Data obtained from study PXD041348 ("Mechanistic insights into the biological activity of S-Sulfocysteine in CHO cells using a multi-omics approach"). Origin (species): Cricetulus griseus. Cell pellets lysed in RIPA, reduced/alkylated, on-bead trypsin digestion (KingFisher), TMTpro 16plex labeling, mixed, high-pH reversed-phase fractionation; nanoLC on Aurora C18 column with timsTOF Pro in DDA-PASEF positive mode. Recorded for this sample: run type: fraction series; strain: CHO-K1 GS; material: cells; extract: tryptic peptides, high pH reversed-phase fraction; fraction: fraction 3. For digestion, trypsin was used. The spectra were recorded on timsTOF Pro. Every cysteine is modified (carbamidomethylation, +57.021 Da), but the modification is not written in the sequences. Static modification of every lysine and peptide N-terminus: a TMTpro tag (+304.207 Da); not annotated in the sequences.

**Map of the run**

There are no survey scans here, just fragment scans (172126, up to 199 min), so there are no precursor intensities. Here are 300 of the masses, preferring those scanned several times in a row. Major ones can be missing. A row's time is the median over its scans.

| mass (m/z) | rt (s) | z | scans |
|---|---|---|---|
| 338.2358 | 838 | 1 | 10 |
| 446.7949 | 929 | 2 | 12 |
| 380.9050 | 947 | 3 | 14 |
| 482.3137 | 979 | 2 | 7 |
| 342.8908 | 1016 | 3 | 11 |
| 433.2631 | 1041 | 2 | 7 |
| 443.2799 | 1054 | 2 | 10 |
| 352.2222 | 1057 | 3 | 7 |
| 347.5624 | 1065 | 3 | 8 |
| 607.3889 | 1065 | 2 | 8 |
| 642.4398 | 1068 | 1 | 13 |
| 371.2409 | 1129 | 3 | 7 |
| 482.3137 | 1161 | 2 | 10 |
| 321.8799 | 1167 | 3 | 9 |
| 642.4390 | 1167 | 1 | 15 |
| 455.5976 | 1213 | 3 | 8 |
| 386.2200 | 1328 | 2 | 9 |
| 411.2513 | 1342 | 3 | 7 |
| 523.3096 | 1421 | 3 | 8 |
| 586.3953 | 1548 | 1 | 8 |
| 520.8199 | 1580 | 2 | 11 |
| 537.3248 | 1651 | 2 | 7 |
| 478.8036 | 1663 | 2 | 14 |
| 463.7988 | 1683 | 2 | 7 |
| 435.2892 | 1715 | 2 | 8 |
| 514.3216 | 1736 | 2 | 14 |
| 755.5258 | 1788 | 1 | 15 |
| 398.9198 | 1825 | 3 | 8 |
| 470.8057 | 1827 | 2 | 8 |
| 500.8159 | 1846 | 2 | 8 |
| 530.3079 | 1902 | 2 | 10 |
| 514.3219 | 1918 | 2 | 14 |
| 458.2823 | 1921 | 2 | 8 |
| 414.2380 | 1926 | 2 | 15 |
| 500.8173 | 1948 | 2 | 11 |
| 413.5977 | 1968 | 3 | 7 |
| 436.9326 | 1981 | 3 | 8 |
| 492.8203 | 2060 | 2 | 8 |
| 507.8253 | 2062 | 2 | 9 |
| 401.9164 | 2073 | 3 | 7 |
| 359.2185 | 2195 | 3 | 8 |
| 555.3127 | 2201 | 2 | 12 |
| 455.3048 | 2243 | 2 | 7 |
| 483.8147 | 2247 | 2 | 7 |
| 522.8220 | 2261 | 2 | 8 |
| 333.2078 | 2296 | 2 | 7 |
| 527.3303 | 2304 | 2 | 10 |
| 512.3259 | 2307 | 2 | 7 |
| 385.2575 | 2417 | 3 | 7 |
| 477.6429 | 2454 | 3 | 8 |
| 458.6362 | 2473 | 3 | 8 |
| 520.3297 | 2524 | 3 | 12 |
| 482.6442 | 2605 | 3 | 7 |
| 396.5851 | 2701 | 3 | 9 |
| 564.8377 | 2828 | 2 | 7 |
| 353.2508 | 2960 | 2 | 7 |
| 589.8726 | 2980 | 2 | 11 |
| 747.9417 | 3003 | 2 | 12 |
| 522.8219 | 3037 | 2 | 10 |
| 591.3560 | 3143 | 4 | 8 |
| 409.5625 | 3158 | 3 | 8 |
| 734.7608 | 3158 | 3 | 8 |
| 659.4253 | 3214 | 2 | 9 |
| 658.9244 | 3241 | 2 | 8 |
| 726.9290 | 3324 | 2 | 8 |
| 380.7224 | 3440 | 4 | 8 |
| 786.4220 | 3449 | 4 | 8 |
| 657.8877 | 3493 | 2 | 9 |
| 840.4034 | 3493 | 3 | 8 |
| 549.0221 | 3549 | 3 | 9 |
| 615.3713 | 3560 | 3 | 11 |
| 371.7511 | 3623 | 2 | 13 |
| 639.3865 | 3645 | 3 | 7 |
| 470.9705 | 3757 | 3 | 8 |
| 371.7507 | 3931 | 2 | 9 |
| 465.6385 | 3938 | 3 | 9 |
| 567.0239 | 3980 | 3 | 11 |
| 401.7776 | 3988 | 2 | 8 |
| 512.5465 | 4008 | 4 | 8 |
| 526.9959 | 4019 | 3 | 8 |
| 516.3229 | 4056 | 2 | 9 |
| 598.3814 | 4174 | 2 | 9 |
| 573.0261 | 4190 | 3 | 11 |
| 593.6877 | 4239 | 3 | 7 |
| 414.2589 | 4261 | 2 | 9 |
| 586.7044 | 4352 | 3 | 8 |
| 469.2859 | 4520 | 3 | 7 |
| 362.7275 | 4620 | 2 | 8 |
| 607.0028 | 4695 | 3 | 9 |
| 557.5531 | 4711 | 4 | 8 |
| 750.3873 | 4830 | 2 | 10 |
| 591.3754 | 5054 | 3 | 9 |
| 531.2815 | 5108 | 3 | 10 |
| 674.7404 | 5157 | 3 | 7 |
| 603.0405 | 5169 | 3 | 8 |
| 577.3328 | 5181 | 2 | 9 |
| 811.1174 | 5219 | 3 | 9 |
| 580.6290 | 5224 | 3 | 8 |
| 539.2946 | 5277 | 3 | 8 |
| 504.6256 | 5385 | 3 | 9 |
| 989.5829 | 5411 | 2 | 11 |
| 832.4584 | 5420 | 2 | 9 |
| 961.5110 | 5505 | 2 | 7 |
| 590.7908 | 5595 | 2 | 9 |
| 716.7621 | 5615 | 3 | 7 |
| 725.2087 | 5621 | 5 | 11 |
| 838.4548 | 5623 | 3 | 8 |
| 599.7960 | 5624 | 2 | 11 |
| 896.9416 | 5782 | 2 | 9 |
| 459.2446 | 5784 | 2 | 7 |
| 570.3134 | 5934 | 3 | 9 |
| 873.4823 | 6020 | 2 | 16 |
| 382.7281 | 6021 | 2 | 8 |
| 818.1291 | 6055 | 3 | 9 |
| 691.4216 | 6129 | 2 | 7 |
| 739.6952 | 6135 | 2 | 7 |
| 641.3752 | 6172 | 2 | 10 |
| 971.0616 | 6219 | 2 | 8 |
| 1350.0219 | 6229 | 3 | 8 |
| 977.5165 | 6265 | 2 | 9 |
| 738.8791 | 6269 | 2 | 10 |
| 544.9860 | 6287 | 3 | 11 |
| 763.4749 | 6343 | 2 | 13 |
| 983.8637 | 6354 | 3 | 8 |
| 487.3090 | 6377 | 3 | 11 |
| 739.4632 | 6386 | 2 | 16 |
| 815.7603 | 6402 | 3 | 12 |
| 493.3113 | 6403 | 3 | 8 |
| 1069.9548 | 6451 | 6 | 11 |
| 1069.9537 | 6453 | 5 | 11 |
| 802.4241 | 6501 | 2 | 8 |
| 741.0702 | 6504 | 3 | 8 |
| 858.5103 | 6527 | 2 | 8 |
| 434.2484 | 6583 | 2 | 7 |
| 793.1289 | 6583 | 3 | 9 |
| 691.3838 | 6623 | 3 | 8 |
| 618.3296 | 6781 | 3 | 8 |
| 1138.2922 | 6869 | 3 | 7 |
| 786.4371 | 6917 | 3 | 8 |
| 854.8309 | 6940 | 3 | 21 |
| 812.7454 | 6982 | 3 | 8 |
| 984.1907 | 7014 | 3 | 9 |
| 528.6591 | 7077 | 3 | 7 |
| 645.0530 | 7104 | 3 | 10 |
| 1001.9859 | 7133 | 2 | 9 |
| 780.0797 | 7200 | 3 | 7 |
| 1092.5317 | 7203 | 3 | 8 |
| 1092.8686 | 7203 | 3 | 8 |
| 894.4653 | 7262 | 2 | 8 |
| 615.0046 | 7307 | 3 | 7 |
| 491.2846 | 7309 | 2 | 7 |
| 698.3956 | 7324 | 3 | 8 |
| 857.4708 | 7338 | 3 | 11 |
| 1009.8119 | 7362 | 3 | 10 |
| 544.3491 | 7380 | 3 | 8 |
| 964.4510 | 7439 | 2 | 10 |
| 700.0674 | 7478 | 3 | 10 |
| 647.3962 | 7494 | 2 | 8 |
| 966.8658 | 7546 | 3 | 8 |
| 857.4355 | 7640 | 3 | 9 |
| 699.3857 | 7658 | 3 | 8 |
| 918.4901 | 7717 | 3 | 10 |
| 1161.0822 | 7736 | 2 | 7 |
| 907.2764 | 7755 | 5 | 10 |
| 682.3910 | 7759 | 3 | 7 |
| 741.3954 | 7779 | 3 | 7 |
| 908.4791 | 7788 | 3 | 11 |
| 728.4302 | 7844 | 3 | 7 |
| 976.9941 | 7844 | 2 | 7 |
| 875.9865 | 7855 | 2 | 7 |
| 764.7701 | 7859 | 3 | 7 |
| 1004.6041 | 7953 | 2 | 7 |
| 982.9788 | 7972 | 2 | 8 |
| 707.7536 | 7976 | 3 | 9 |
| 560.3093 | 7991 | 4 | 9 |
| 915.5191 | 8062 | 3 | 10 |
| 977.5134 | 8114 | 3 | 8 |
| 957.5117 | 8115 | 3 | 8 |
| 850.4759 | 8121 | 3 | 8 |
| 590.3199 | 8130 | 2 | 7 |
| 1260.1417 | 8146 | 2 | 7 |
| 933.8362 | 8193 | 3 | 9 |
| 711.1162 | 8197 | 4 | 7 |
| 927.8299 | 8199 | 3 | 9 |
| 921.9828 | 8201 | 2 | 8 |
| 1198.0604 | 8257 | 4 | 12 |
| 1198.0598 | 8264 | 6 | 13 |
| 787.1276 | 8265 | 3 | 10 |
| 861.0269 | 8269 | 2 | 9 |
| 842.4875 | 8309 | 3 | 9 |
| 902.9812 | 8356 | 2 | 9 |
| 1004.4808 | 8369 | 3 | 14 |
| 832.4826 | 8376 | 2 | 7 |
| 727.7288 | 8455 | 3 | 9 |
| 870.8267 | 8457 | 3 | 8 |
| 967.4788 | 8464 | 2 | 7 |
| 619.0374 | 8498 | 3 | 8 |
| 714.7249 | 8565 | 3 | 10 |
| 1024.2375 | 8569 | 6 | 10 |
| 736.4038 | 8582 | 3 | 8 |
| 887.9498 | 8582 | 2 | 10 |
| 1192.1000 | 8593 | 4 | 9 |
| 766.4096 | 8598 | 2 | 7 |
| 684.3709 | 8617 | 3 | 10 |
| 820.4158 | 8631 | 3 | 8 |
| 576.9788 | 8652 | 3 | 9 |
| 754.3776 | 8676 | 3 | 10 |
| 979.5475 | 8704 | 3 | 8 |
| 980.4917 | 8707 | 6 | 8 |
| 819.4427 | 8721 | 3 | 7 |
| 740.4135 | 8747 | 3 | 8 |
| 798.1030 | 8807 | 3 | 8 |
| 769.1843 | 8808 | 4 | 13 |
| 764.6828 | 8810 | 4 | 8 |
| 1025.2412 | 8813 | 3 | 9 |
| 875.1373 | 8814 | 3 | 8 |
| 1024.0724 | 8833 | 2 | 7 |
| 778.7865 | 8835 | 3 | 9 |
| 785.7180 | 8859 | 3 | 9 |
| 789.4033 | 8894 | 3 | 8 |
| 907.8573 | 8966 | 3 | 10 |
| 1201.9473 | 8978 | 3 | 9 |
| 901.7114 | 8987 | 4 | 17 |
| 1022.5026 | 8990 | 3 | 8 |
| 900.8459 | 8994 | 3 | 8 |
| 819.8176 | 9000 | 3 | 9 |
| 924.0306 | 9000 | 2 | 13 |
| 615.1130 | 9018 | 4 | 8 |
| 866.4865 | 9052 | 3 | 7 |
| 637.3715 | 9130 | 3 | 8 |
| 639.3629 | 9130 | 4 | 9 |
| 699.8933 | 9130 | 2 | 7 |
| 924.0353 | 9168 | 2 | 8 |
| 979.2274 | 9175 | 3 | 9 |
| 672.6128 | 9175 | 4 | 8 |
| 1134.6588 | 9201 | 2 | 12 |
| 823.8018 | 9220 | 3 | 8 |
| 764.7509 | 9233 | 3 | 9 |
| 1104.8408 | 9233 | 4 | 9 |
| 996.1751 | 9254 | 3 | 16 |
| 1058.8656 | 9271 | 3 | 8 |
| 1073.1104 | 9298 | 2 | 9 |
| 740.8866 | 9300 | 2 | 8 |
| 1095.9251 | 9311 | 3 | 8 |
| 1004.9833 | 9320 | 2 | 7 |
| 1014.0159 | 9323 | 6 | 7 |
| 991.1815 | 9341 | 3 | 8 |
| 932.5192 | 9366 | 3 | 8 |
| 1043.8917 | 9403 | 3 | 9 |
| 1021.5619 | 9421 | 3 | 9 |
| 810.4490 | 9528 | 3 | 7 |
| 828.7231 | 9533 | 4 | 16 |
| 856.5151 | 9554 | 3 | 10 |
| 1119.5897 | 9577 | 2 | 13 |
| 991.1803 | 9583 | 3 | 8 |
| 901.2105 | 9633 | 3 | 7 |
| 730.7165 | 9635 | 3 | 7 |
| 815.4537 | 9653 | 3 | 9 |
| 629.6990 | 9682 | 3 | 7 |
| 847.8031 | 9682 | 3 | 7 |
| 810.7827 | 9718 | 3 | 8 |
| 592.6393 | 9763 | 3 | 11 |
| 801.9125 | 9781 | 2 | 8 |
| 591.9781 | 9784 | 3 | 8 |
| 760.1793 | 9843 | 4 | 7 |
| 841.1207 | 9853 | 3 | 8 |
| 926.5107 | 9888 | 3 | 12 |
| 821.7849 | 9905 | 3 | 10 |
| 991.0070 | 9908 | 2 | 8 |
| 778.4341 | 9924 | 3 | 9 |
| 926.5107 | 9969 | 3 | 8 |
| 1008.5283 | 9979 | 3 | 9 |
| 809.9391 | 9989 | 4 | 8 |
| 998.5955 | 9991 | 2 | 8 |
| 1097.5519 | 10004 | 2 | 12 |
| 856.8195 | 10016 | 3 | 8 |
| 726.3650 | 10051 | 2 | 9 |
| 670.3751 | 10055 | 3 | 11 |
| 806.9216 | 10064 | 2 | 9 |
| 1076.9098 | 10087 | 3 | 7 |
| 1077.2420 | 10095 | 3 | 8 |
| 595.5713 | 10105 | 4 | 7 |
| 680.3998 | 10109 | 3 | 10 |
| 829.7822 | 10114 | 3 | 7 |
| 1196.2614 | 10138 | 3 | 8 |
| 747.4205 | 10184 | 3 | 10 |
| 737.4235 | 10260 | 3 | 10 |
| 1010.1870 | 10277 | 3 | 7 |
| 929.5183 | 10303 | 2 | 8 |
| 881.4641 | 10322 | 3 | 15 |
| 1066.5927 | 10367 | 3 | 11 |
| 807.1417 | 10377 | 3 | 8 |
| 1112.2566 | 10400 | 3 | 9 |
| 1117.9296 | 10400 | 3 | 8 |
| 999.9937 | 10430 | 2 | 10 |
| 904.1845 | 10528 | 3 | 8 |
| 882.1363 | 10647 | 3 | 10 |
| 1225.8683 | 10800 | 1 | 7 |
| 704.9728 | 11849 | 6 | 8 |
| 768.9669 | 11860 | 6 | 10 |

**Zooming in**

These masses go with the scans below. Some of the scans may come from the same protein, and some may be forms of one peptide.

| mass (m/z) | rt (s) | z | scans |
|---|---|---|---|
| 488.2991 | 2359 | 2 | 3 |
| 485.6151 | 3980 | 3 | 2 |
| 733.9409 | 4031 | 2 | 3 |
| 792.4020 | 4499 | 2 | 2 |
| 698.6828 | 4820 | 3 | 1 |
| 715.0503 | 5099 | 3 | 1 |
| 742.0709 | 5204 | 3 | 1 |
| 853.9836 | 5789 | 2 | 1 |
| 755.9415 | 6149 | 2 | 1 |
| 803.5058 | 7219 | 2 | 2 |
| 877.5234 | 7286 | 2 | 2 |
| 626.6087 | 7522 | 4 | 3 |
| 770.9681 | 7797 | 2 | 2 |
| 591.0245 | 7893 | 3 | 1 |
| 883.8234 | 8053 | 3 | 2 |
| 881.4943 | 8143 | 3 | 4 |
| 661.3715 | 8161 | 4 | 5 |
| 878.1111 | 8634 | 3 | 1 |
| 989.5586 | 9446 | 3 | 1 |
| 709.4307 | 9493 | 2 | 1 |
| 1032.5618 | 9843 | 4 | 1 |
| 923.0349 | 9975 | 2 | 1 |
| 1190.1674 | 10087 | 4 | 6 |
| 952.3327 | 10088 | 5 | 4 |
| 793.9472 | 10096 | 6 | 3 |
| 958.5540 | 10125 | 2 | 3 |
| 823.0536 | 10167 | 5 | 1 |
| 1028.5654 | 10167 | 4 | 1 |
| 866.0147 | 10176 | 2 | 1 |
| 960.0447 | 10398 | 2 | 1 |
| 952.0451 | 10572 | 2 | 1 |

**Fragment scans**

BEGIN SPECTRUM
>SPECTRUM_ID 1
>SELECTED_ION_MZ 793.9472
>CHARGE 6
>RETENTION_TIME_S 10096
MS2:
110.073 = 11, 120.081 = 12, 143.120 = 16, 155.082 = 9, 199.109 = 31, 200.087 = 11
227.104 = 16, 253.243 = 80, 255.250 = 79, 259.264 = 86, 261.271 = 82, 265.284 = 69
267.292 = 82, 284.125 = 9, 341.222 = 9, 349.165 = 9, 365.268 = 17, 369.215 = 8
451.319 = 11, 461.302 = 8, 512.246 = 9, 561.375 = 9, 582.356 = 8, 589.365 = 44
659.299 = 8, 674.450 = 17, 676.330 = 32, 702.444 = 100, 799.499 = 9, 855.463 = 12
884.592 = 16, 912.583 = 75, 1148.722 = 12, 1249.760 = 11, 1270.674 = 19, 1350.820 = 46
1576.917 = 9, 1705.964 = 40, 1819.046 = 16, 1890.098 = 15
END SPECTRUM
Interpreted peaks:
- y1+ +K, 451.319
- y2+ +M, 582.356
- y5+ +SDA, 855.463
- b5+, 1148.722
- b6+ +T, 1249.760
- b7+ +T, 1350.820
- b9+ +PE, 1576.917
- b10+ +E, 1705.964
- b11+ +I, 1819.046
- b12+ +A, 1890.098
Assignment: QSKPVTTPEEIAQVATISANGDKDIGNIISDAMK
Estimated confidence: 90%

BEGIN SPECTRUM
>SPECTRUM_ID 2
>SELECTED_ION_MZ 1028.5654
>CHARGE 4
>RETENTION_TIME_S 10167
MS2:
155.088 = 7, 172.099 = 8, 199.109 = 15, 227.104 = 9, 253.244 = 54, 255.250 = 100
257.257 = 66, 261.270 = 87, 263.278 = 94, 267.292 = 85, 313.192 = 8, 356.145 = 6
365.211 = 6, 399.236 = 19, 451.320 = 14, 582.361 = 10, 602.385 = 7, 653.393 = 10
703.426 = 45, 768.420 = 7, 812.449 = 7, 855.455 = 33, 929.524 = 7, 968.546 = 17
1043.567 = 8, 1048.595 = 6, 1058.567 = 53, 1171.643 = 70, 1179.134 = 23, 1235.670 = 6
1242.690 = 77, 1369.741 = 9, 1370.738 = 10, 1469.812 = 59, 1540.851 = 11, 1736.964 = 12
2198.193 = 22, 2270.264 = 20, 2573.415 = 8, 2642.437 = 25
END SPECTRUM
Compared with scan 1, this peptide measures about 647.41 Da lighter. Recurring here: that scan's y1+, y2+ and y5+. Shifted by that mass: scan 1's b7+ to 703.426 (b4+ here), b9+ to 929.524 (b6+ here), b10+ to 1058.567 (b7+ here), b11+ to 1171.643 (b8+ here), b12+ to 1242.690 (b9+ here).
Interpreted peaks:
- y1+ +K, 451.320
- y2+ +M, 582.361
- y3+ +A, 653.393
- y4+ +D, 768.420
- y5+ +S, 855.455
- y6+ +I, 968.546
- y16+, 2270.264
- y17++ +S, 1179.134
- y18++ +I, 1235.670
- y20+ +AT, 2642.437
- b3+ +PVT, 602.385
- b4+ +T, 703.426
- b6+ +PE, 929.524
- b7+ +E, 1058.567
- b8+ +I, 1171.643
- b9+ +A, 1242.690
- b10+ +Q, 1370.738
- b11+ +V, 1469.812
- b12+ +A, 1540.851
- b14-H2O+, 1736.964
- internal TP, 199.109
- internal PE, 227.104
- internal PEE, 356.145
Assignment: PVTTPEEIAQVATISANGDKDIGNIISDAMK
Estimated confidence: 99%

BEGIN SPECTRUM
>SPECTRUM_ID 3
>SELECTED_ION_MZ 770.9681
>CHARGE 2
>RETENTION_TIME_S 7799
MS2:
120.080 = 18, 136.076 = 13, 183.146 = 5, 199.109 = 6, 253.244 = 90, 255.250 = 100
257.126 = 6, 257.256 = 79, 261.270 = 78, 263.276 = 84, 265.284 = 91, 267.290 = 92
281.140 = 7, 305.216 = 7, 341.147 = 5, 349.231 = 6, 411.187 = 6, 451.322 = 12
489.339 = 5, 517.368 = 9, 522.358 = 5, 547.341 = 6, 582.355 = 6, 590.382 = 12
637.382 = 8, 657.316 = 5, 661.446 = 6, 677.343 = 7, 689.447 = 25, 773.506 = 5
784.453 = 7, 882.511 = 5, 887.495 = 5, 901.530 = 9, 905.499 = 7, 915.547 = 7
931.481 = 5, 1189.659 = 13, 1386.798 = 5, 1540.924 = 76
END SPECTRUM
Interpreted peaks:
- y1+ +K, 451.322
- y2+ +M, 582.355
- b2+ +LE, 547.341
- b4+ +II, 773.506
- precursor+, 1540.924
- tag ion, 305.216
Assignment: LEIIEGMK
Estimated confidence: 60%

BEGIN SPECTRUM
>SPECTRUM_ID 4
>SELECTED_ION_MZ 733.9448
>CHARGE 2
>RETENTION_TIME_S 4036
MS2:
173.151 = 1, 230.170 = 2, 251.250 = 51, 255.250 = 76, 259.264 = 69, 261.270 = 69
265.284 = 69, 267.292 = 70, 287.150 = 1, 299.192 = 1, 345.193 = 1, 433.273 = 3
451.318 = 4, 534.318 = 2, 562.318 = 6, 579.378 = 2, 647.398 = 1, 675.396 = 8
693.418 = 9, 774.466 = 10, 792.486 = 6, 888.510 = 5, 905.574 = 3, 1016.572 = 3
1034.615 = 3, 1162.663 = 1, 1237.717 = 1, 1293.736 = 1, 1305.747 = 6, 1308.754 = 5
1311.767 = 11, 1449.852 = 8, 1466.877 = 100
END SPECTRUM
Interpreted peaks:
- y1+ +K, 451.318
- y2+ +Q, 579.378
- y3+ +N, 693.418
- y4+ +V, 792.486
- y5+ +L, 905.574
- y6+ +E, 1034.615
- b1+ +Q, 433.273
- b2+ +E, 562.318
- b3+ +L, 675.396
- b4+ +V, 774.466
- b5+ +N, 888.510
- b6+ +Q, 1016.572
- a2+, 534.318
- a3+, 647.398
- precursor+, 1466.877
Assignment: QELVNQK
Estimated confidence: 90%

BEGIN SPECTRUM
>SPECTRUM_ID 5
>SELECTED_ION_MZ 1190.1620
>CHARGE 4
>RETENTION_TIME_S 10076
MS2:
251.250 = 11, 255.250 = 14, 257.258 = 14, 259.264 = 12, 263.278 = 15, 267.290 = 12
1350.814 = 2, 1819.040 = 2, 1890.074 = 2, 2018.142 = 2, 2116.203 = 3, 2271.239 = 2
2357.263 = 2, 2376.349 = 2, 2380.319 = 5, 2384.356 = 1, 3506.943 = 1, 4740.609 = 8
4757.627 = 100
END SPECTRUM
Interpreted peaks:
- b7+, 1350.814
- b11+, 1819.040
- b12+ +A, 1890.074
- b13+ +Q, 2018.142
- b25+, 3506.943
- b17-H2O+, 2384.356
Assignment: QSKPVTTPEEIAQVATISANGDKDIGN[Ammonia-loss]IISDAM[Oxidation]K
Estimated confidence: 25%
Could also be: QSKPVTTPEEIAQVATISAN[Ammonia-loss]GDKDIGNIISDAM[Oxidation]K, 10%

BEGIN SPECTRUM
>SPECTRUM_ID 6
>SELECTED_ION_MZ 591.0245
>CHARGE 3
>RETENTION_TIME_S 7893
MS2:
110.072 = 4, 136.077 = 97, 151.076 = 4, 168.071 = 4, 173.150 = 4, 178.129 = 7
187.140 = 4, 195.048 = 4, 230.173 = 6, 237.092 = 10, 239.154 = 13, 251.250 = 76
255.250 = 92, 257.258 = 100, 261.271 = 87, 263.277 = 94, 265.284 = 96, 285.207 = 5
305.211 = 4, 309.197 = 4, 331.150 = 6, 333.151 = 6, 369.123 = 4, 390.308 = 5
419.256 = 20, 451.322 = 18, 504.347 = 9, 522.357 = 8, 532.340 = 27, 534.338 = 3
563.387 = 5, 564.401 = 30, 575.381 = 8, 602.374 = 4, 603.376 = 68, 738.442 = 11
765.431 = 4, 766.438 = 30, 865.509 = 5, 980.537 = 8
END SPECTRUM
Interpreted peaks:
- y1+ +K, 451.322
- y2+ +L, 564.401
- b1+ +N, 419.256
- b2+ +L, 532.340
- b3+ +A, 603.376
- b4+ +Y, 766.438
- b5+ +V, 865.509
- b6+ +D, 980.537
- a2+, 504.347
- a3+, 575.381
- a4+, 738.442
- immonium Y, 136.077
- tag ion, 305.211
Assignment: NLAYVDNILK
Estimated confidence: 98%

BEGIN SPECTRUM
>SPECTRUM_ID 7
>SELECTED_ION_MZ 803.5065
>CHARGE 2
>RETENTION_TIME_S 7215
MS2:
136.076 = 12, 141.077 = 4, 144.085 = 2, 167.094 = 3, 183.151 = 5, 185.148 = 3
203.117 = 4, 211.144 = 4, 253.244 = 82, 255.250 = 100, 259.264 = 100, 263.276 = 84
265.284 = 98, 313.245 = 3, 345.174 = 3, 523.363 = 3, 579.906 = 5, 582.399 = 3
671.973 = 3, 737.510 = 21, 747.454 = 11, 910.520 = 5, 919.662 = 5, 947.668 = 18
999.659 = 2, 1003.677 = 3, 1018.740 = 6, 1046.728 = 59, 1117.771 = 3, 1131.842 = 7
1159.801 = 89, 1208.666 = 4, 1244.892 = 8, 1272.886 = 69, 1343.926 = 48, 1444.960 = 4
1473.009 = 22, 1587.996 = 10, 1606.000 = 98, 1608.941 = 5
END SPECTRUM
Interpreted peaks:
- b1+ +K, 737.510
- b3+ +PL, 947.668
- b4+ +V, 1046.728
- b5+ +I, 1159.801
- b6+ +I, 1272.886
- b7+ +A, 1343.926
- a3+, 919.662
- a6+, 1244.892
- precursor+, 1606.000
Assignment: KPLVIIAED
Estimated confidence: 95%

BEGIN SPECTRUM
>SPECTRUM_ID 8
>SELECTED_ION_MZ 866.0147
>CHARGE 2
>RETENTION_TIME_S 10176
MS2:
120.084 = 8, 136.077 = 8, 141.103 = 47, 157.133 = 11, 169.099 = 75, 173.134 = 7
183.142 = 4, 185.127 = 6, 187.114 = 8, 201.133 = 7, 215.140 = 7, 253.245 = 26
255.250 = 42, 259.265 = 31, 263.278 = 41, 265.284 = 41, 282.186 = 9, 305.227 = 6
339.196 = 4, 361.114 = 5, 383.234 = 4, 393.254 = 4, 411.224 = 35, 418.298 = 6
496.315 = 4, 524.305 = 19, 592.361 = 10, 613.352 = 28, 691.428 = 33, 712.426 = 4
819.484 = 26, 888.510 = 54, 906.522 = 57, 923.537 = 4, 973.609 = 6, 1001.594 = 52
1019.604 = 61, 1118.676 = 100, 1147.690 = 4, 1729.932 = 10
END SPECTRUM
Interpreted peaks:
- y6+, 613.352
- y7+ +V, 712.426
- b1+ +I, 418.298
- b3+ +SS, 592.361
- b4+ +V, 691.428
- b5+ +Q, 819.484
- b6+ +S, 906.522
- b7+ +I, 1019.604
- b8+ +V, 1118.676
- y2-H2O+, 185.127
- b6-H2O+, 888.510
- b7-H2O+, 1001.594
- internal PALE, 411.224
- internal PALEI, 524.305
Assignment: ISSVQSIVPALEIA
Estimated confidence: 99%

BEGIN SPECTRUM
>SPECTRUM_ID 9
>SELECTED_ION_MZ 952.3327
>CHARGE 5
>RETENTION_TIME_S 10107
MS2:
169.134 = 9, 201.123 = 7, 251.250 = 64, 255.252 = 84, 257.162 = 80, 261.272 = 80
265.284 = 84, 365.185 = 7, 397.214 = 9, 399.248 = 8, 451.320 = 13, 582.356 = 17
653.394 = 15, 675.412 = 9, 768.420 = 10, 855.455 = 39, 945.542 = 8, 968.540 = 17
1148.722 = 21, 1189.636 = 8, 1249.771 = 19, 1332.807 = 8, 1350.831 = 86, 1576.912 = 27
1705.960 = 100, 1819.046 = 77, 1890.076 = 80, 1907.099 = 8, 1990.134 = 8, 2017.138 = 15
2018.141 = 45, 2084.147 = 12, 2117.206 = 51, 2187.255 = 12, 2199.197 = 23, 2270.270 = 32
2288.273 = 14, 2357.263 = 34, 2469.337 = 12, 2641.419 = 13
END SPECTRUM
Interpreted peaks:
- y1+ +K, 451.320
- y2+ +M, 582.356
- y3+ +A, 653.394
- y4+ +D, 768.420
- y5+ +S, 855.455
- y6+ +I, 968.540
- b5+, 1148.722
- b6+ +T, 1249.771
- b7+ +T, 1350.831
- b7-H2O+, 1332.807
- b16-NH3+, 2288.273
Assignment: QSKPVTTP[Oxidation]EEIAQVATISAN[Ammonia-loss]GDKDIGNIISDAMK
Estimated confidence: 40%

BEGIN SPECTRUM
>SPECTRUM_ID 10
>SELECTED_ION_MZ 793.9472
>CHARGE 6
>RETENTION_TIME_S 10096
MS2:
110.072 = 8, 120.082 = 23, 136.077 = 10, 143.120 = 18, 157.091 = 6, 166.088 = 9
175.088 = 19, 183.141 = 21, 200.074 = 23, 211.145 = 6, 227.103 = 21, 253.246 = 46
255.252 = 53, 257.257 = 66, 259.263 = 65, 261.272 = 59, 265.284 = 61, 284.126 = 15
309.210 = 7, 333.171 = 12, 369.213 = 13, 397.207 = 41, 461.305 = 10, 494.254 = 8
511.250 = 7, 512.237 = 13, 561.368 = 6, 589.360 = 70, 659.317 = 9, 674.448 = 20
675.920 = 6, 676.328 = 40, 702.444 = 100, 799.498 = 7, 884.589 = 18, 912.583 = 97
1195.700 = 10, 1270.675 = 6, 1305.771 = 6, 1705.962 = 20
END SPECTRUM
Interpreted peaks:
- b7++, 675.920
- b10+ +PEE, 1705.962
Assignment: QSKPVTTPEEIAQVATISANGDKDIGNIISDAMK
Estimated confidence: 60%

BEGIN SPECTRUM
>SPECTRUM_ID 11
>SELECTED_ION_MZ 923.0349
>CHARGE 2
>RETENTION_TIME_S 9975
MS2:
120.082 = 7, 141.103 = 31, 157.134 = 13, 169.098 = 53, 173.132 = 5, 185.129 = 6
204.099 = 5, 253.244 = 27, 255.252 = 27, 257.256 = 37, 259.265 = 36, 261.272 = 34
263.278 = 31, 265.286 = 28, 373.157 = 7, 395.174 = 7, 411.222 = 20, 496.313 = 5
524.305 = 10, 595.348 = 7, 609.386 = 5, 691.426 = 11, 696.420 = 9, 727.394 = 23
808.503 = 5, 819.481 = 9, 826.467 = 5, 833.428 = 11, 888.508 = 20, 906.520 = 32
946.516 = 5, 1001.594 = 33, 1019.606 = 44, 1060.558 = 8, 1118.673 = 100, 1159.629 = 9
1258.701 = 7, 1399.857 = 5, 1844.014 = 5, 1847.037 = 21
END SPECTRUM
Compared with scan 8, the neutral mass is about 114.04 Da heavier. Recurring here: that scan's b4+, b5+, b6+, b7+ and b8+. Shifted by that mass: that scan's y6+ to 727.394 (y7+ here), y7+ to 826.467 (y8+ here).
Interpreted peaks:
- y2+ +AN, 204.099
- y7+, 727.394
- y8+ +V, 826.467
- b4+, 691.426
- b5+ +Q, 819.481
- b6+ +S, 906.520
- b7+ +I, 1019.606
- b8+ +V, 1118.673
- b11+ +PAL, 1399.857
- b6-H2O+, 888.508
- b7-H2O+, 1001.594
- internal PALE, 411.222
- internal PALEI, 524.305
- internal PALEIA, 595.348
Assignment: ISSVQSIVPALEIAN
Estimated confidence: 99%

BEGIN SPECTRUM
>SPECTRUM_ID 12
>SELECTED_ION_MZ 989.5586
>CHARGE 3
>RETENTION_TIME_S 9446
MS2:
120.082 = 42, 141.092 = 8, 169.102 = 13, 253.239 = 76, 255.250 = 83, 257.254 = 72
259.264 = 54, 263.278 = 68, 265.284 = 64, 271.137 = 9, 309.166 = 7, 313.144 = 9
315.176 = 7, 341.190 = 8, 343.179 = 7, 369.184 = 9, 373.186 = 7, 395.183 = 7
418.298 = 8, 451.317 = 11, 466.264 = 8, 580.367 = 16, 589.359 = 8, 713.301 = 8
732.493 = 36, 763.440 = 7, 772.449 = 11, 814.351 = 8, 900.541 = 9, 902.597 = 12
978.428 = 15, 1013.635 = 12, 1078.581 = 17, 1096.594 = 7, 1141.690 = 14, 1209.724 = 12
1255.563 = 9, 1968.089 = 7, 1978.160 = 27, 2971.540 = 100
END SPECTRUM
Interpreted peaks: -
Assignment: unidentified

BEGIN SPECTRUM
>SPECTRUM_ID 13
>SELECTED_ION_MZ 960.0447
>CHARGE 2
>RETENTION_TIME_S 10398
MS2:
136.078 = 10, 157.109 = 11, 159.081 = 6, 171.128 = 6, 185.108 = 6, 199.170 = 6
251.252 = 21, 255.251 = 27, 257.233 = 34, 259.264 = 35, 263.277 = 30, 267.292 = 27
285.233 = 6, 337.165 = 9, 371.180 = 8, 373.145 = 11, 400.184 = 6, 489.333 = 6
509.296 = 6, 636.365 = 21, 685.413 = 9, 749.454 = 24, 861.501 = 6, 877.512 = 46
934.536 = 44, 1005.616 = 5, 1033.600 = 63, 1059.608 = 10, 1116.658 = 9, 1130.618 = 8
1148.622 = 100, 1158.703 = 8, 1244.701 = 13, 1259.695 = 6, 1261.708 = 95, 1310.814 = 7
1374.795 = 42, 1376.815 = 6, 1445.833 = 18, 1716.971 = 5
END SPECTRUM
Interpreted peaks:
- b2+ +AL, 489.333
- b3+ +M[Oxidation], 636.365
- b4+ +L, 749.454
- b5+ +Q, 877.512
- b6+ +G, 934.536
- b7+ +V, 1033.600
- b8+ +D, 1148.622
- b9+ +L, 1261.708
- b10+ +L, 1374.795
- b11+ +A, 1445.833
- b8-H2O+, 1130.618
- internal QGVD, 400.184
Assignment: ALM[Oxidation]LQGVDLLADAVAV
Estimated confidence: 99%

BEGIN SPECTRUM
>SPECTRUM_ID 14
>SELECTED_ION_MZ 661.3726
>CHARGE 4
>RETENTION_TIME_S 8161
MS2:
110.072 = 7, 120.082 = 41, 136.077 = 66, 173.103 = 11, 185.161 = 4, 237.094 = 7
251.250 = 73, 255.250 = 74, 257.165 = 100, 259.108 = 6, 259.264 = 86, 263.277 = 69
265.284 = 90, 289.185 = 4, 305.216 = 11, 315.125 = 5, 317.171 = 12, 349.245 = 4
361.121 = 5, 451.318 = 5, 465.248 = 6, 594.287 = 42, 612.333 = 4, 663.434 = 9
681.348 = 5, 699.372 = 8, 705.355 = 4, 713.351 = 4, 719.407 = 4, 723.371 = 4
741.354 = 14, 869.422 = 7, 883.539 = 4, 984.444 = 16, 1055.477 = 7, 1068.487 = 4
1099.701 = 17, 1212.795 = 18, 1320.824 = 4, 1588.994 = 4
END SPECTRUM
Interpreted peaks:
- y1+ +K, 451.318
- y4+ +SEK, 1099.701
- y5+ +L, 1212.795
- y6++ +L, 663.434
- b1+ +C, 465.248
- b2+ +E, 594.287
- b3+ +F, 741.354
- b4+ +Q, 869.422
- b5+ +D, 984.444
- b6+ +A, 1055.477
- a3+, 713.351
- immonium F, 120.082
- immonium Y, 136.077
- tag ion, 305.216
Assignment: CEFQDAYVLLSEKK
Estimated confidence: 99%

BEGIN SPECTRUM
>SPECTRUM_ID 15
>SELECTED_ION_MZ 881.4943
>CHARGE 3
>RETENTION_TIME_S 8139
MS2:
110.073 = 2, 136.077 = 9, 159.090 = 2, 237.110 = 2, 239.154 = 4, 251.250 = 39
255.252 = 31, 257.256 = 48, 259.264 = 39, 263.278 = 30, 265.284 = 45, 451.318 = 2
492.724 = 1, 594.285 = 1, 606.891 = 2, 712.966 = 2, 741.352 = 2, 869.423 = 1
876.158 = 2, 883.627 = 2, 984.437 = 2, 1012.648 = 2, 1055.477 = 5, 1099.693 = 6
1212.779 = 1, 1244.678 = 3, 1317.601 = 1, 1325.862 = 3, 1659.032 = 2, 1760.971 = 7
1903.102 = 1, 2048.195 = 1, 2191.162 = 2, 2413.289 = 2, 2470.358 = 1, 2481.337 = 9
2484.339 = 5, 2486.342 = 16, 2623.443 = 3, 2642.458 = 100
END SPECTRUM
The same neutral mass as scan 14, at another charge and at about the same time. Recurring here: scan 14's b2+, b3+, b4+, b5+, b6+, y1+, y4+ and y5+.
Interpreted peaks:
- y1+ +K, 451.318
- y2+ +K, 883.627
- y3+ +E, 1012.648
- y4+ +S, 1099.693
- y5+ +L, 1212.779
- y5++, 606.891
- y6+ +L, 1325.862
- y7++ +V, 712.966
- y9+ +AY, 1659.032
- b2+ +CE, 594.285
- b3+ +F, 741.352
- b4+ +Q, 869.423
- b5+ +D, 984.437
- b6+ +A, 1055.477
- b8+ +YV, 1317.601
- precursor+, 2642.458
- immonium Y, 136.077
Assignment: CEFQDAYVLLSEKK
Estimated confidence: 90%

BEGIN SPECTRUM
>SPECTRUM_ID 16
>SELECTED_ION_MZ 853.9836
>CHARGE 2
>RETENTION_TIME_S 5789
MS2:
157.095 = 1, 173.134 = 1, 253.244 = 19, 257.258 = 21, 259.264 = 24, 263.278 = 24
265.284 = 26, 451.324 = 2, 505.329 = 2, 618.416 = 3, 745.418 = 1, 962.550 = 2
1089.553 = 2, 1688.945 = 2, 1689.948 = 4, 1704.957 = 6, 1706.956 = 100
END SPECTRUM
Interpreted peaks:
- y1+ +K, 451.324
- y3+ +YM, 745.418
- y6+ +TNE, 1089.553
- b2+ +TV, 505.329
- b3+ +I, 618.416
- b6+ +TNE, 962.550
- precursor+, 1706.956
Assignment: TVITNEYMK
Estimated confidence: 75%

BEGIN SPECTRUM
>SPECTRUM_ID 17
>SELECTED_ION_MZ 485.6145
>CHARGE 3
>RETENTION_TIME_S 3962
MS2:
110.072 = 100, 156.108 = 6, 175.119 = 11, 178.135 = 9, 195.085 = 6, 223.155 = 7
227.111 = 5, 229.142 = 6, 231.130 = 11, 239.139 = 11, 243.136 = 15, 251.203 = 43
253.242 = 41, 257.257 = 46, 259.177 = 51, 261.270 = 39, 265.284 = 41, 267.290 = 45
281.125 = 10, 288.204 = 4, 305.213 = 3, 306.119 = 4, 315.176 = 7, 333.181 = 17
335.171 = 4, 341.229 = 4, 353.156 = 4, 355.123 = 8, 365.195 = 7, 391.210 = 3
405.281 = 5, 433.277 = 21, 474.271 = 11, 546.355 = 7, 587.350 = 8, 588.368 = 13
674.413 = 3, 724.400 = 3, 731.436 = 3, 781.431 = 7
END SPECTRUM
Interpreted peaks:
- y1+ +R, 175.119
- y2+ +I, 288.204
- y4+ +GE, 474.271
- y5+ +L, 587.350
- y6+ +H, 724.400
- y7+ +G, 781.431
- b1+ +Q, 433.277
- b2+ +L, 546.355
- b3+ +Q, 674.413
- b4+ +G, 731.436
- a1+, 405.281
- internal GHLG, 365.195
- immonium H, 110.072
- tag ion, 305.213
Assignment: QLQGHLGEIR
Estimated confidence: 99%

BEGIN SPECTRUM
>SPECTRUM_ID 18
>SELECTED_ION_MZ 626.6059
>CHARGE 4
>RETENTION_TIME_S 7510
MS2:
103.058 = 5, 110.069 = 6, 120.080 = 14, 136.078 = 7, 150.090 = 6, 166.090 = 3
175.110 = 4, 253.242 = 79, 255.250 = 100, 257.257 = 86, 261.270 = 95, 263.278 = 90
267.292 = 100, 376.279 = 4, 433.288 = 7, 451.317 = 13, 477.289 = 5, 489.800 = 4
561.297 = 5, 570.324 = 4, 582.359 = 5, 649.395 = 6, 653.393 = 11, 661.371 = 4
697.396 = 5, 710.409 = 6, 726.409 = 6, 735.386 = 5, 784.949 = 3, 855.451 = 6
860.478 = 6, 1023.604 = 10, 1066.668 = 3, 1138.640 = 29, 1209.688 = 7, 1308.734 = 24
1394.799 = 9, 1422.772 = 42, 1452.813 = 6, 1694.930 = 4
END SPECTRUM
Relative to scan 2, this peptide measures about 1607.84 Da lighter. Shared peaks include scan 2's y1+, y2+, y3+ and y5+.
Interpreted peaks:
- y1+ +K, 451.317
- y2+ +M, 582.359
- y3+ +A, 653.393
- y5+ +SD, 855.451
- b4+, 1023.604
- b5+ +D, 1138.640
- b7+ +IG, 1308.734
- b8+ +N, 1422.772
Assignment: NGDKDIGNIISDAMK
Estimated confidence: 99%

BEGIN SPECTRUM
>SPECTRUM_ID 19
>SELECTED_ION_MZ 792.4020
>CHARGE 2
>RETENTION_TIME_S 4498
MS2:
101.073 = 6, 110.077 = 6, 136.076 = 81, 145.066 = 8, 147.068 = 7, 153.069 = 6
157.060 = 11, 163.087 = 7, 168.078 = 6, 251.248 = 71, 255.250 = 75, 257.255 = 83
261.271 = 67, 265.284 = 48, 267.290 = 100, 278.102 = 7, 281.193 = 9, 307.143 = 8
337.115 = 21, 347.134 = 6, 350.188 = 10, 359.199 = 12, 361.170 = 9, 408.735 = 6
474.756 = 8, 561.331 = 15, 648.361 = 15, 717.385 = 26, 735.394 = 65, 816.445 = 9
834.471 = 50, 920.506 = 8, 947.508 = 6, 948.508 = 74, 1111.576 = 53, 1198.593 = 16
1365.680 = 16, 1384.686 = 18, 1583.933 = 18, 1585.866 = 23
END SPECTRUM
Interpreted peaks: -
Assignment: no confident match

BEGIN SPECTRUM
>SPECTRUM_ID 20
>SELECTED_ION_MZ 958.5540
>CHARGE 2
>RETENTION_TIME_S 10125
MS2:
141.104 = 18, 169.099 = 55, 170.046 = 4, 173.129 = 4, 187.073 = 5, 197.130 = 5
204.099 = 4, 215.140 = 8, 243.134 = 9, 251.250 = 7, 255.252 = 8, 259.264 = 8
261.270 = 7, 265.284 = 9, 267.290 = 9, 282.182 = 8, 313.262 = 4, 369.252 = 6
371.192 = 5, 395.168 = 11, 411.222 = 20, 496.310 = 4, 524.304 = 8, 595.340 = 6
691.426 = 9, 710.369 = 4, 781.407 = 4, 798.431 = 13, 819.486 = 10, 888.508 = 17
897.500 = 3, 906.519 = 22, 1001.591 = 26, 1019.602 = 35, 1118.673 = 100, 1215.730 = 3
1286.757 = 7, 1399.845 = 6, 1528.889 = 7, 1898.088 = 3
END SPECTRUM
Against scan 11, the neutral mass is about 71.04 Da heavier. Shared peaks include scan 11's b4+, b5+, b6+, b7+, b8+ and b11+. Shifted by that mass: that scan's y7+ to 798.431 (y8+ here), y8+ to 897.500 (y9+ here).
Interpreted peaks:
- y2+ +NA, 204.099
- y8+, 798.431
- y9+ +V, 897.500
- b4+, 691.426
- b5+ +Q, 819.486
- b6+ +S, 906.519
- b7+ +I, 1019.602
- b8+ +V, 1118.673
- b9+ +P, 1215.730
- b10+ +A, 1286.757
- b11+ +L, 1399.845
- b12+ +E, 1528.889
- y2-NH3+, 187.073
- y4-NH3+, 371.192
- y8-NH3+, 781.407
- b6-H2O+, 888.508
- b7-H2O+, 1001.591
- internal LE-CO, 215.140
- internal LE, 243.134
- internal PAL, 282.182
- internal PALE, 411.222
- internal PALEI, 524.304
- internal PALEIA, 595.340
Assignment: ISSVQSIVPALEIANA
Estimated confidence: 99%

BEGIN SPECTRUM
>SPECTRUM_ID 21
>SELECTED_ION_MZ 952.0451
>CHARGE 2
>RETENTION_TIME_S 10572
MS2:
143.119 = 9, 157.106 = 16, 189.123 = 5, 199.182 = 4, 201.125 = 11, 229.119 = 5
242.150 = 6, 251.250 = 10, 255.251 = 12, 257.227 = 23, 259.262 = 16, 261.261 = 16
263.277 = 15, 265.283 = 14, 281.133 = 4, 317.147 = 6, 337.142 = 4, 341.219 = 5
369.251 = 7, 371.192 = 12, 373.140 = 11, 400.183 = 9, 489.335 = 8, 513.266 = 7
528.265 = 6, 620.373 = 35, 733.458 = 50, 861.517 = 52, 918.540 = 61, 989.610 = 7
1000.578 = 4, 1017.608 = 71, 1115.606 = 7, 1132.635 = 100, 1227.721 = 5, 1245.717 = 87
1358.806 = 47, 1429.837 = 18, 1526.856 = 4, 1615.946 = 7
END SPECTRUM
Against scan 13, this peptide measures about 16.00 Da lighter. Shared peaks include scan 13's b2+. Moved by the same mass: scan 13's b3+ to 620.373, b4+ to 733.458, b5+ to 861.517, b6+ to 918.540, b7+ to 1017.608.
Interpreted peaks:
- y2+ +AV, 189.123
- b2+ +AL, 489.335
- b3+ +M, 620.373
- b4+ +L, 733.458
- b5+ +Q, 861.517
- b6+ +G, 918.540
- b7+ +V, 1017.608
- b8+ +D, 1132.635
- b9+ +L, 1245.717
- b10+ +L, 1358.806
- b11+ +A, 1429.837
- y4-H2O+, 341.219
- b7-NH3+, 1000.578
- b8-NH3+, 1115.606
- b12-H2O+, 1526.856
- a7+, 989.610
- internal DL-CO, 201.125
- internal DL, 229.119
- internal LQ, 242.150
- internal LADA, 371.192
- internal QGVD, 400.183
Assignment: ALMLQGVDLLADAVAV
Estimated confidence: 99%

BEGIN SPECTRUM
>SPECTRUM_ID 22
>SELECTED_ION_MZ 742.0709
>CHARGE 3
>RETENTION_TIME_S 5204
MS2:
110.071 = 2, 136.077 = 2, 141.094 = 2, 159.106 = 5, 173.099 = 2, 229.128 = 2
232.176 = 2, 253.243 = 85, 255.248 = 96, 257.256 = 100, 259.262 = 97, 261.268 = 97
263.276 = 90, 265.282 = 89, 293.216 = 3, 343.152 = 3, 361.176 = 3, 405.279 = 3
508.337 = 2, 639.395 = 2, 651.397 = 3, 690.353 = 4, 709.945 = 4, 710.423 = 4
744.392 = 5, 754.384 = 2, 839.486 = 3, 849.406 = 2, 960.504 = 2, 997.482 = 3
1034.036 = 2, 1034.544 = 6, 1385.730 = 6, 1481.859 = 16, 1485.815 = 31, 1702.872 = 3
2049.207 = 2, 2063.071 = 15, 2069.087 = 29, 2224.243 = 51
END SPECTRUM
Interpreted peaks:
- y3+ +EAK, 651.397
- y5+ +TS, 839.486
- b6+, 1385.730
- b9+ +TSE, 1702.872
Assignment: SKWEMDTSEAK
Estimated confidence: 90%

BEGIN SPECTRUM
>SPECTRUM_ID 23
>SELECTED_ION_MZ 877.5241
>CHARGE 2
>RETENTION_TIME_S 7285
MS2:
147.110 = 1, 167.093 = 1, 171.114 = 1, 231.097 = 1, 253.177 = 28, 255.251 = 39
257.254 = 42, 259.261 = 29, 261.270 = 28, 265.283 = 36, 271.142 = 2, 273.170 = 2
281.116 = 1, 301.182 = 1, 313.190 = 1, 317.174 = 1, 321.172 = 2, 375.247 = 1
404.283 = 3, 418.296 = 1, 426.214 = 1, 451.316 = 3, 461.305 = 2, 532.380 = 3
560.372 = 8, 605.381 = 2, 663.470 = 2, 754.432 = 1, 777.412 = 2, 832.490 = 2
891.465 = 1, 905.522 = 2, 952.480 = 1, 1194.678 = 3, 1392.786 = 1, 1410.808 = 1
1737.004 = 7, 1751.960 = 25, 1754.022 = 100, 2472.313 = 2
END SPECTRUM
Interpreted peaks:
- y1+ +K, 451.316
- y3+ +LV, 663.470
- y8+, 1194.678
- b1+ +V, 404.283
- b2+ +G, 461.305
- b3+ +V, 560.372
- a3+, 532.380
Assignment: VGVPSTMDLVK
Estimated confidence: 90%

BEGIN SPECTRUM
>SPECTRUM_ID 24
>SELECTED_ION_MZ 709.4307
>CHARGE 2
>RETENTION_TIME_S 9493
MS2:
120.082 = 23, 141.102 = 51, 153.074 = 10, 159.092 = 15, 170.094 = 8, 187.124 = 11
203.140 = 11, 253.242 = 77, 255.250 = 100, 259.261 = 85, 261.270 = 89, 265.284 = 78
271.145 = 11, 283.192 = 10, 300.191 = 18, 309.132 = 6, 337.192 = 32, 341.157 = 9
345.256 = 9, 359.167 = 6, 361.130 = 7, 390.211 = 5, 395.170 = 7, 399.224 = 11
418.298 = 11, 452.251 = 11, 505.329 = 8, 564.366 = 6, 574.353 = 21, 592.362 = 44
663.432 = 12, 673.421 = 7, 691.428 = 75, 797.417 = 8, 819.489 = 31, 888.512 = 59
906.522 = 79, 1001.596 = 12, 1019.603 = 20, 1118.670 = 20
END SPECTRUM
Against scan 8, this peptide measures about 313.17 Da lighter. Recurring here: scan 8's b1+, b3+, b4+, b5+, b6+, b7+ and b8+. Shifted by that mass: scan 8's y6+ to 300.191 (y3+ here).
Interpreted peaks:
- y2+ +AL, 203.140
- y3+ +P, 300.191
- b1+ +I, 418.298
- b2+ +S, 505.329
- b3+ +S, 592.362
- b4+ +V, 691.428
- b5+ +Q, 819.489
- b6+ +S, 906.522
- b7+ +I, 1019.603
- b8+ +V, 1118.670
- b3-H2O+, 574.353
- b4-H2O+, 673.421
- b6-H2O+, 888.512
- b7-H2O+, 1001.596
- a3+, 564.366
- a4+, 663.432
Assignment: ISSVQSIVPAL
Estimated confidence: 99%

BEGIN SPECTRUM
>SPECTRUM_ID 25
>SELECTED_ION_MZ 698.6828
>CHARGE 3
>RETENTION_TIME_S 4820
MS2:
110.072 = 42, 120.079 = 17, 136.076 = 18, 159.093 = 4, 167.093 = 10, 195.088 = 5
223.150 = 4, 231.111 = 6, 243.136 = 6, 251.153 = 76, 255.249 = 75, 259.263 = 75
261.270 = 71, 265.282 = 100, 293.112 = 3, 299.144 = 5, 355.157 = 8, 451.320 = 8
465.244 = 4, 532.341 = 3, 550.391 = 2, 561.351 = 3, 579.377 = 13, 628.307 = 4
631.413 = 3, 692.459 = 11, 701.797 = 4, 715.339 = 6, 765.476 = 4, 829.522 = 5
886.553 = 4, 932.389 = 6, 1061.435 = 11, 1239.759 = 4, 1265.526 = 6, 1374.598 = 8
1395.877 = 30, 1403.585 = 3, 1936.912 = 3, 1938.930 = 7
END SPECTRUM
Interpreted peaks:
- y1+ +K, 451.320
- y2+ +Q, 579.377
- y3+ +I, 692.459
- y4+ +H, 829.522
- b1+ +C, 465.244
- b2+ +Y, 628.307
- b3+ +S, 715.339
- b5+ +CG, 932.389
- b6+ +E, 1061.435
- b8+ +FG, 1265.526
- b9++ +H, 701.797
- immonium H, 110.072
- immonium F, 120.079
- immonium Y, 136.076
Assignment: CYSCGEFGHIQK
Estimated confidence: 99%

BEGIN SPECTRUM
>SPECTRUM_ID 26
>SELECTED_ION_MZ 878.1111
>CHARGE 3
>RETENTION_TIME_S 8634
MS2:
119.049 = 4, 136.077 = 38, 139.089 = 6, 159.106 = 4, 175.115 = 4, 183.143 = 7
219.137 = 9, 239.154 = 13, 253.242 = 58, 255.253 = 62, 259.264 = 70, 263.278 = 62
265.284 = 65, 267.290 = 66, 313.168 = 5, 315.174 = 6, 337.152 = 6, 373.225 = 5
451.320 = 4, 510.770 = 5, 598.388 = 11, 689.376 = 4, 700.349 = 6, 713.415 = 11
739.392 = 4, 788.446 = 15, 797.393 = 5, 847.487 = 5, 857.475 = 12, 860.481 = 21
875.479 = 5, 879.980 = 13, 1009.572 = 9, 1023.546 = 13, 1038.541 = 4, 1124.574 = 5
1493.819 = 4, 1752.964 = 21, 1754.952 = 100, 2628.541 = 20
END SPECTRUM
Interpreted peaks:
- y1+ +K, 451.320
- y2+ +F, 598.388
- y3+ +D, 713.415
- y4+ +F, 860.481
- y5+ +Y, 1023.546
- b4+, 689.376
- b5+ +V, 788.446
- b6+ +S, 875.479
- b7+ +Y, 1038.541
- b6-H2O+, 857.475
- a6+, 847.487
- immonium Y, 136.077
Assignment: AEPSVSYSCNPLYFDFK
Estimated confidence: 99%

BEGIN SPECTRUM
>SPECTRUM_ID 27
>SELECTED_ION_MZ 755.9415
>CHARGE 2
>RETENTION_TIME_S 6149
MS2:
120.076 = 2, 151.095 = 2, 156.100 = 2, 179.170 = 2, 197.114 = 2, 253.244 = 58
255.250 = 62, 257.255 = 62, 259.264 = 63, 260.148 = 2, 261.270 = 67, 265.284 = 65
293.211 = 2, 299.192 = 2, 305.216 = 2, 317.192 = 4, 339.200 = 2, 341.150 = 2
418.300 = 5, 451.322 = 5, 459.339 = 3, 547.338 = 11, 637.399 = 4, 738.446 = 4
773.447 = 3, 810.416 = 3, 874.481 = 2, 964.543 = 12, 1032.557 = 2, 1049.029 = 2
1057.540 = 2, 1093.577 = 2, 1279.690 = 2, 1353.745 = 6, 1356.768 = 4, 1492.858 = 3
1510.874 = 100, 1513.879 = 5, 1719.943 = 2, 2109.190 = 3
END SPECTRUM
Interpreted peaks:
- y1+ +K, 451.322
- y2+ +W, 637.399
- y3+ +T, 738.446
- y5+ +PE, 964.543
- y6+ +E, 1093.577
- b1+ +L, 418.300
- b2+ +E, 547.338
- b4+ +PE, 773.447
- b5+ +T, 874.481
- precursor+, 1510.874
- tag ion, 305.216
Assignment: LEPETWK
Estimated confidence: 90%

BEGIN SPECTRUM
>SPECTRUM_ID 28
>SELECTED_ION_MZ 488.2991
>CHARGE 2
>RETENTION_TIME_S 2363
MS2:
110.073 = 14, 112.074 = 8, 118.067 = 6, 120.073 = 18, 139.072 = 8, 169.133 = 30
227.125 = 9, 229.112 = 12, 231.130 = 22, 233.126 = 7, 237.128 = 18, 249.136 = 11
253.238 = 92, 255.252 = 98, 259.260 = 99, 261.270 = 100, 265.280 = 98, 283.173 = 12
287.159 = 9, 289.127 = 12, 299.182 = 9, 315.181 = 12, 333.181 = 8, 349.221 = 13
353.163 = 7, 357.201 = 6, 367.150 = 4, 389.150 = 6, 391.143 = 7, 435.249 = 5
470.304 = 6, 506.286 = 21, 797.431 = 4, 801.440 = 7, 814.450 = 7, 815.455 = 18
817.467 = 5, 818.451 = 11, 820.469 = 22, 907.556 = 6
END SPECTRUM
Interpreted peaks:
- y4+, 470.304
- b3+ +SGG, 506.286
Assignment: SGGVPVR
Estimated confidence: 60%

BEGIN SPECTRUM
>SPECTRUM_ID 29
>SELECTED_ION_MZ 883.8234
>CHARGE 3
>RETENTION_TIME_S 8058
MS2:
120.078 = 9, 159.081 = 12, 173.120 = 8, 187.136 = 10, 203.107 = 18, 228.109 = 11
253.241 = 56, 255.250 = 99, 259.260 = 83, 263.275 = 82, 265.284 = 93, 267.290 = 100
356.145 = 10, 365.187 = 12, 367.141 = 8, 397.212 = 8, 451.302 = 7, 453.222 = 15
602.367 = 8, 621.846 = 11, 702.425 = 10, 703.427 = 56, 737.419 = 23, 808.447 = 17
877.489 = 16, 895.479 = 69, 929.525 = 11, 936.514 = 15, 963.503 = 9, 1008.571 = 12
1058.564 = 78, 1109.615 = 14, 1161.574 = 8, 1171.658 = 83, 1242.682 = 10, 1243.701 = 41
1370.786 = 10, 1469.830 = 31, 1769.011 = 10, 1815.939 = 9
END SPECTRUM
Relative to scan 2, the neutral mass is about 1461.78 Da lighter. Shared peaks include that scan's b4+, b6+, b7+, b8+, b9+ and b11+.
Interpreted peaks:
- y4+, 737.419
- y5+ +A, 808.447
- y6+ +S, 895.479
- y7+ +I, 1008.571
- y8+ +T, 1109.615
- b4+, 703.427
- b6+ +PE, 929.525
- b7+ +E, 1058.564
- b8+ +I, 1171.658
- b9+ +A, 1242.682
- b11+ +QV, 1469.830
- internal PEE, 356.145
Assignment: PVTTPEEIAQVATISANGDK
Estimated confidence: 99%

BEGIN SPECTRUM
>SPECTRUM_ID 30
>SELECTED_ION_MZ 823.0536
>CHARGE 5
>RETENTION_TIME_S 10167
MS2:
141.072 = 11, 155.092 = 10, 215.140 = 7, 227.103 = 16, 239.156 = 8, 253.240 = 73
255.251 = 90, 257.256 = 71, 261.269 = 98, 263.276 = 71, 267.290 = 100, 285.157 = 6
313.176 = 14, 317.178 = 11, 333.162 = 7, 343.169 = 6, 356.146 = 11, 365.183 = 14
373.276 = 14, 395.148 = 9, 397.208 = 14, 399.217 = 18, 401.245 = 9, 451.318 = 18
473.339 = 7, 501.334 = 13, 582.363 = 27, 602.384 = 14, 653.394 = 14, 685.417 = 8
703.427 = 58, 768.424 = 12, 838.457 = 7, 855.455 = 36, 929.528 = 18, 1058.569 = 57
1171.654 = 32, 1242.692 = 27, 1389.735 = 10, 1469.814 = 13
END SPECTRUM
The same neutral mass as scan 2, in a different charge state and at about the same time. Shared peaks include scan 2's b8+, b9+, b11+, y1+, y2+, y3+, y4+ and y5+.
Interpreted peaks:
- y1+ +K, 451.318
- y2+ +M, 582.363
- y3+ +A, 653.394
- y4+ +D, 768.424
- y5+ +S, 855.455
- b2+ +PV, 501.334
- b3+ +T, 602.384
- b4+ +T, 703.427
- b6+ +PE, 929.528
- b7+ +E, 1058.569
- b8+ +I, 1171.654
- b9+ +A, 1242.692
- b11+ +QV, 1469.814
- b4-H2O+, 685.417
- a2+, 473.339
- internal IGN, 285.157
- internal PEE, 356.146
Assignment: PVTTPEEIAQVATISANGDKDIGNIISDAMK
Estimated confidence: 90%

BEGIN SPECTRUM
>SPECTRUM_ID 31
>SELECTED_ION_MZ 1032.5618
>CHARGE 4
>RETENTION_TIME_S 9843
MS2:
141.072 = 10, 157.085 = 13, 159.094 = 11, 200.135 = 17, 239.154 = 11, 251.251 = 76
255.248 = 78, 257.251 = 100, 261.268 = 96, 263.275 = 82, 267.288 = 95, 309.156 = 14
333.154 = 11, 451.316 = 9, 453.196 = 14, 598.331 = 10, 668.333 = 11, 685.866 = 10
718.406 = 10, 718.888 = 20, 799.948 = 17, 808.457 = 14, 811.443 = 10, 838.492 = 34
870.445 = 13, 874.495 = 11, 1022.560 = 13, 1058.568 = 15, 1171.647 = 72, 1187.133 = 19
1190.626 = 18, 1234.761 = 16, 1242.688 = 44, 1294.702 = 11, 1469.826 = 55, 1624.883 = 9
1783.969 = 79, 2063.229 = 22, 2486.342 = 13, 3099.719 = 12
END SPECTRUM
Compared with scan 2, this peptide measures about 15.99 Da heavier. Shared peaks include that scan's b7+, b8+, b9+, b11+ and y1+. Moved by the same mass, divided by the ion's charge: scan 2's y17++ to 1187.133.
Interpreted peaks:
- y1+ +K, 451.316
- y13++, 1022.560
- y17++, 1187.133
- y18+ +I, 2486.342
- b7+, 1058.568
- b8+ +I, 1171.647
- b9+ +A, 1242.688
- b11+ +QV, 1469.826
- b13-NH3+, 1624.883
Assignment: PVTTPEEIAQVATISANGDKDIGNIISDAM[Oxidation]K
Estimated confidence: 90%

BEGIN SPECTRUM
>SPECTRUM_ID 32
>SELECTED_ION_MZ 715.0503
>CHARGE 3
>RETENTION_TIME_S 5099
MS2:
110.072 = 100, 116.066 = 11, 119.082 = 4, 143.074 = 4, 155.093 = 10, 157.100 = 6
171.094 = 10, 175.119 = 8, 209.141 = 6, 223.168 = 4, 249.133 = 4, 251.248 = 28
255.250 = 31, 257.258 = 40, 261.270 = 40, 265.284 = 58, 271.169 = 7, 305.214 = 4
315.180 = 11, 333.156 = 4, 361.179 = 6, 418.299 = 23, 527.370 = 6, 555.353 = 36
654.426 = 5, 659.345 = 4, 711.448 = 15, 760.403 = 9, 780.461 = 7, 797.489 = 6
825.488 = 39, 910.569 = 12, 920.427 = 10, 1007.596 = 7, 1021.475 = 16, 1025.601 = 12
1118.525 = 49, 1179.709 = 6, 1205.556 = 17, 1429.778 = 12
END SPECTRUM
Interpreted peaks:
- y1+ +R, 175.119
- y5+, 659.345
- y6+ +T, 760.403
- y7+ +C, 920.427
- y8+ +T, 1021.475
- y9+ +P, 1118.525
- y10+ +S, 1205.556
- b1+ +L, 418.299
- b2+ +H, 555.353
- b3+ +V, 654.426
- b4+ +G, 711.448
- b5+ +N, 825.488
- b7+ +IS, 1025.601
- b7-H2O+, 1007.596
- immonium H, 110.072
- tag ion, 305.214
Assignment: LHVGNISPTCTNQELR
Estimated confidence: 99%

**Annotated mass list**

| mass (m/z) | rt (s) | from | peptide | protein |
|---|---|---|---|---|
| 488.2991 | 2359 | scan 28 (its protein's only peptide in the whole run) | SGGVPVR (uncertain) | NACHT, LRR and PYD domains-containing protein 1a isoform X2 (A0A9J7KBZ1), if the peptide is right (rests on one peptide) |
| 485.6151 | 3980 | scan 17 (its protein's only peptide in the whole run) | QLQGHLGEIR | Ccdc85b (rests on one peptide) |
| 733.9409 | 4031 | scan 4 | QELVNQK | Pitpna |
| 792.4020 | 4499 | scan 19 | unassigned | - |
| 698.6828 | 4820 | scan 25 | CYSCGEFGHIQK | Cnbp |
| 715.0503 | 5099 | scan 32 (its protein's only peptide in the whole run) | LHVGNISPTCTNQELR | LOW QUALITY PROTEIN: RNA-binding protein 4-like (A0A9J7FSL8) (rests on one peptide) |
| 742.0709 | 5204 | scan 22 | SKWEMDTSEAK | Ylpm1 |
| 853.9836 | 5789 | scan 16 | TVITNEYMK (uncertain) | Pitpna, if the peptide is right |
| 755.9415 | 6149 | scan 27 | LEPETWK | Pitpna |
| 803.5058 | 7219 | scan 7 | KPLVIIAED | HSPD1 |
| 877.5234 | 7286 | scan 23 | VGVPSTMDLVK | Serine/threonine-protein kinase N2 (A0A061INP9) |
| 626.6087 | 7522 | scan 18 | NGDKDIGNIISDAMK | HSPD1 |
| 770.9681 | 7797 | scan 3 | LEIIEGMK (uncertain) | HSPD1, if the peptide is right |
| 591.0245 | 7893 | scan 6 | NLAYVDNILK | Serine/threonine-protein kinase N2 (A0A061INP9) |
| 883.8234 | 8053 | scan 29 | PVTTPEEIAQVATISANGDK | HSPD1 |
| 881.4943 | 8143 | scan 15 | CEFQDAYVLLSEKK | HSPD1 |
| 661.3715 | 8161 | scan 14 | CEFQDAYVLLSEKK | HSPD1 |
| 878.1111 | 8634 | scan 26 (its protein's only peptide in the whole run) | AEPSVSYSCNPLYFDFK | Gpatch8 (rests on one peptide) |
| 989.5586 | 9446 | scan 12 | unassigned | - |
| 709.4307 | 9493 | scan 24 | ISSVQSIVPAL | HSPD1 |
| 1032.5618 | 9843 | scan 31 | PVTTPEEIAQVATISANGDKDIGNIISDAM[Oxidation]K | HSPD1 |
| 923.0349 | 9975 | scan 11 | ISSVQSIVPALEIAN | HSPD1 |
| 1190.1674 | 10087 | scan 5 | QSKPVTTPEEIAQVATISANGDKDIGN[Ammonia-loss]IISDAM[Oxidation]K (only a guess) | HSPD1, if the peptide is right |
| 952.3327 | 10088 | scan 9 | QSKPVTTP[Oxidation]EEIAQVATISAN[Ammonia-loss]GDKDIGNIISDAMK (only a guess) | HSPD1, if the peptide is right |
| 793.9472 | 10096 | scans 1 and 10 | QSKPVTTPEEIAQVATISANGDKDIGNIISDAMK | HSPD1 |
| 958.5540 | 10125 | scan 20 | ISSVQSIVPALEIANA | HSPD1 |
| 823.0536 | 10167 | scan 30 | PVTTPEEIAQVATISANGDKDIGNIISDAMK | HSPD1 |
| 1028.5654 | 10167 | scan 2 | PVTTPEEIAQVATISANGDKDIGNIISDAMK | HSPD1 |
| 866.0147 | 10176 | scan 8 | ISSVQSIVPALEIA | HSPD1 |
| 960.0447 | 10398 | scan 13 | ALM[Oxidation]LQGVDLLADAVAV | HSPD1 |
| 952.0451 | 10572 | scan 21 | ALMLQGVDLLADAVAV | HSPD1 |

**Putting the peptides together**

- Scans 1, 2, 7, 8, 11, 13, 14, 15, 18, 20, 21, 24, 29, 30 and 31: 11 peptides of 60 kDa heat shock protein, mitochondrial (HSPD1, P18687). These scans cover residues 38-53, 158-191, 237-266 and 269-277 of its 573 residues. Scans 3, 5, 9 and 10 may belong here too.
- Scans 4 and 27: 2 peptides of Phosphatidylinositol transfer protein alpha isoform (Pitpna, A0A9J7GF23). These scans cover residues 144-150 and 195-201 of its 286 residues. Scan 16 may belong here too.
- Scans 6 and 23: 2 peptides of Serine/threonine-protein kinase N2 (H671_1g3263, A0A061INP9). These scans cover residues 96-106 and 274-283 of its 1132 residues.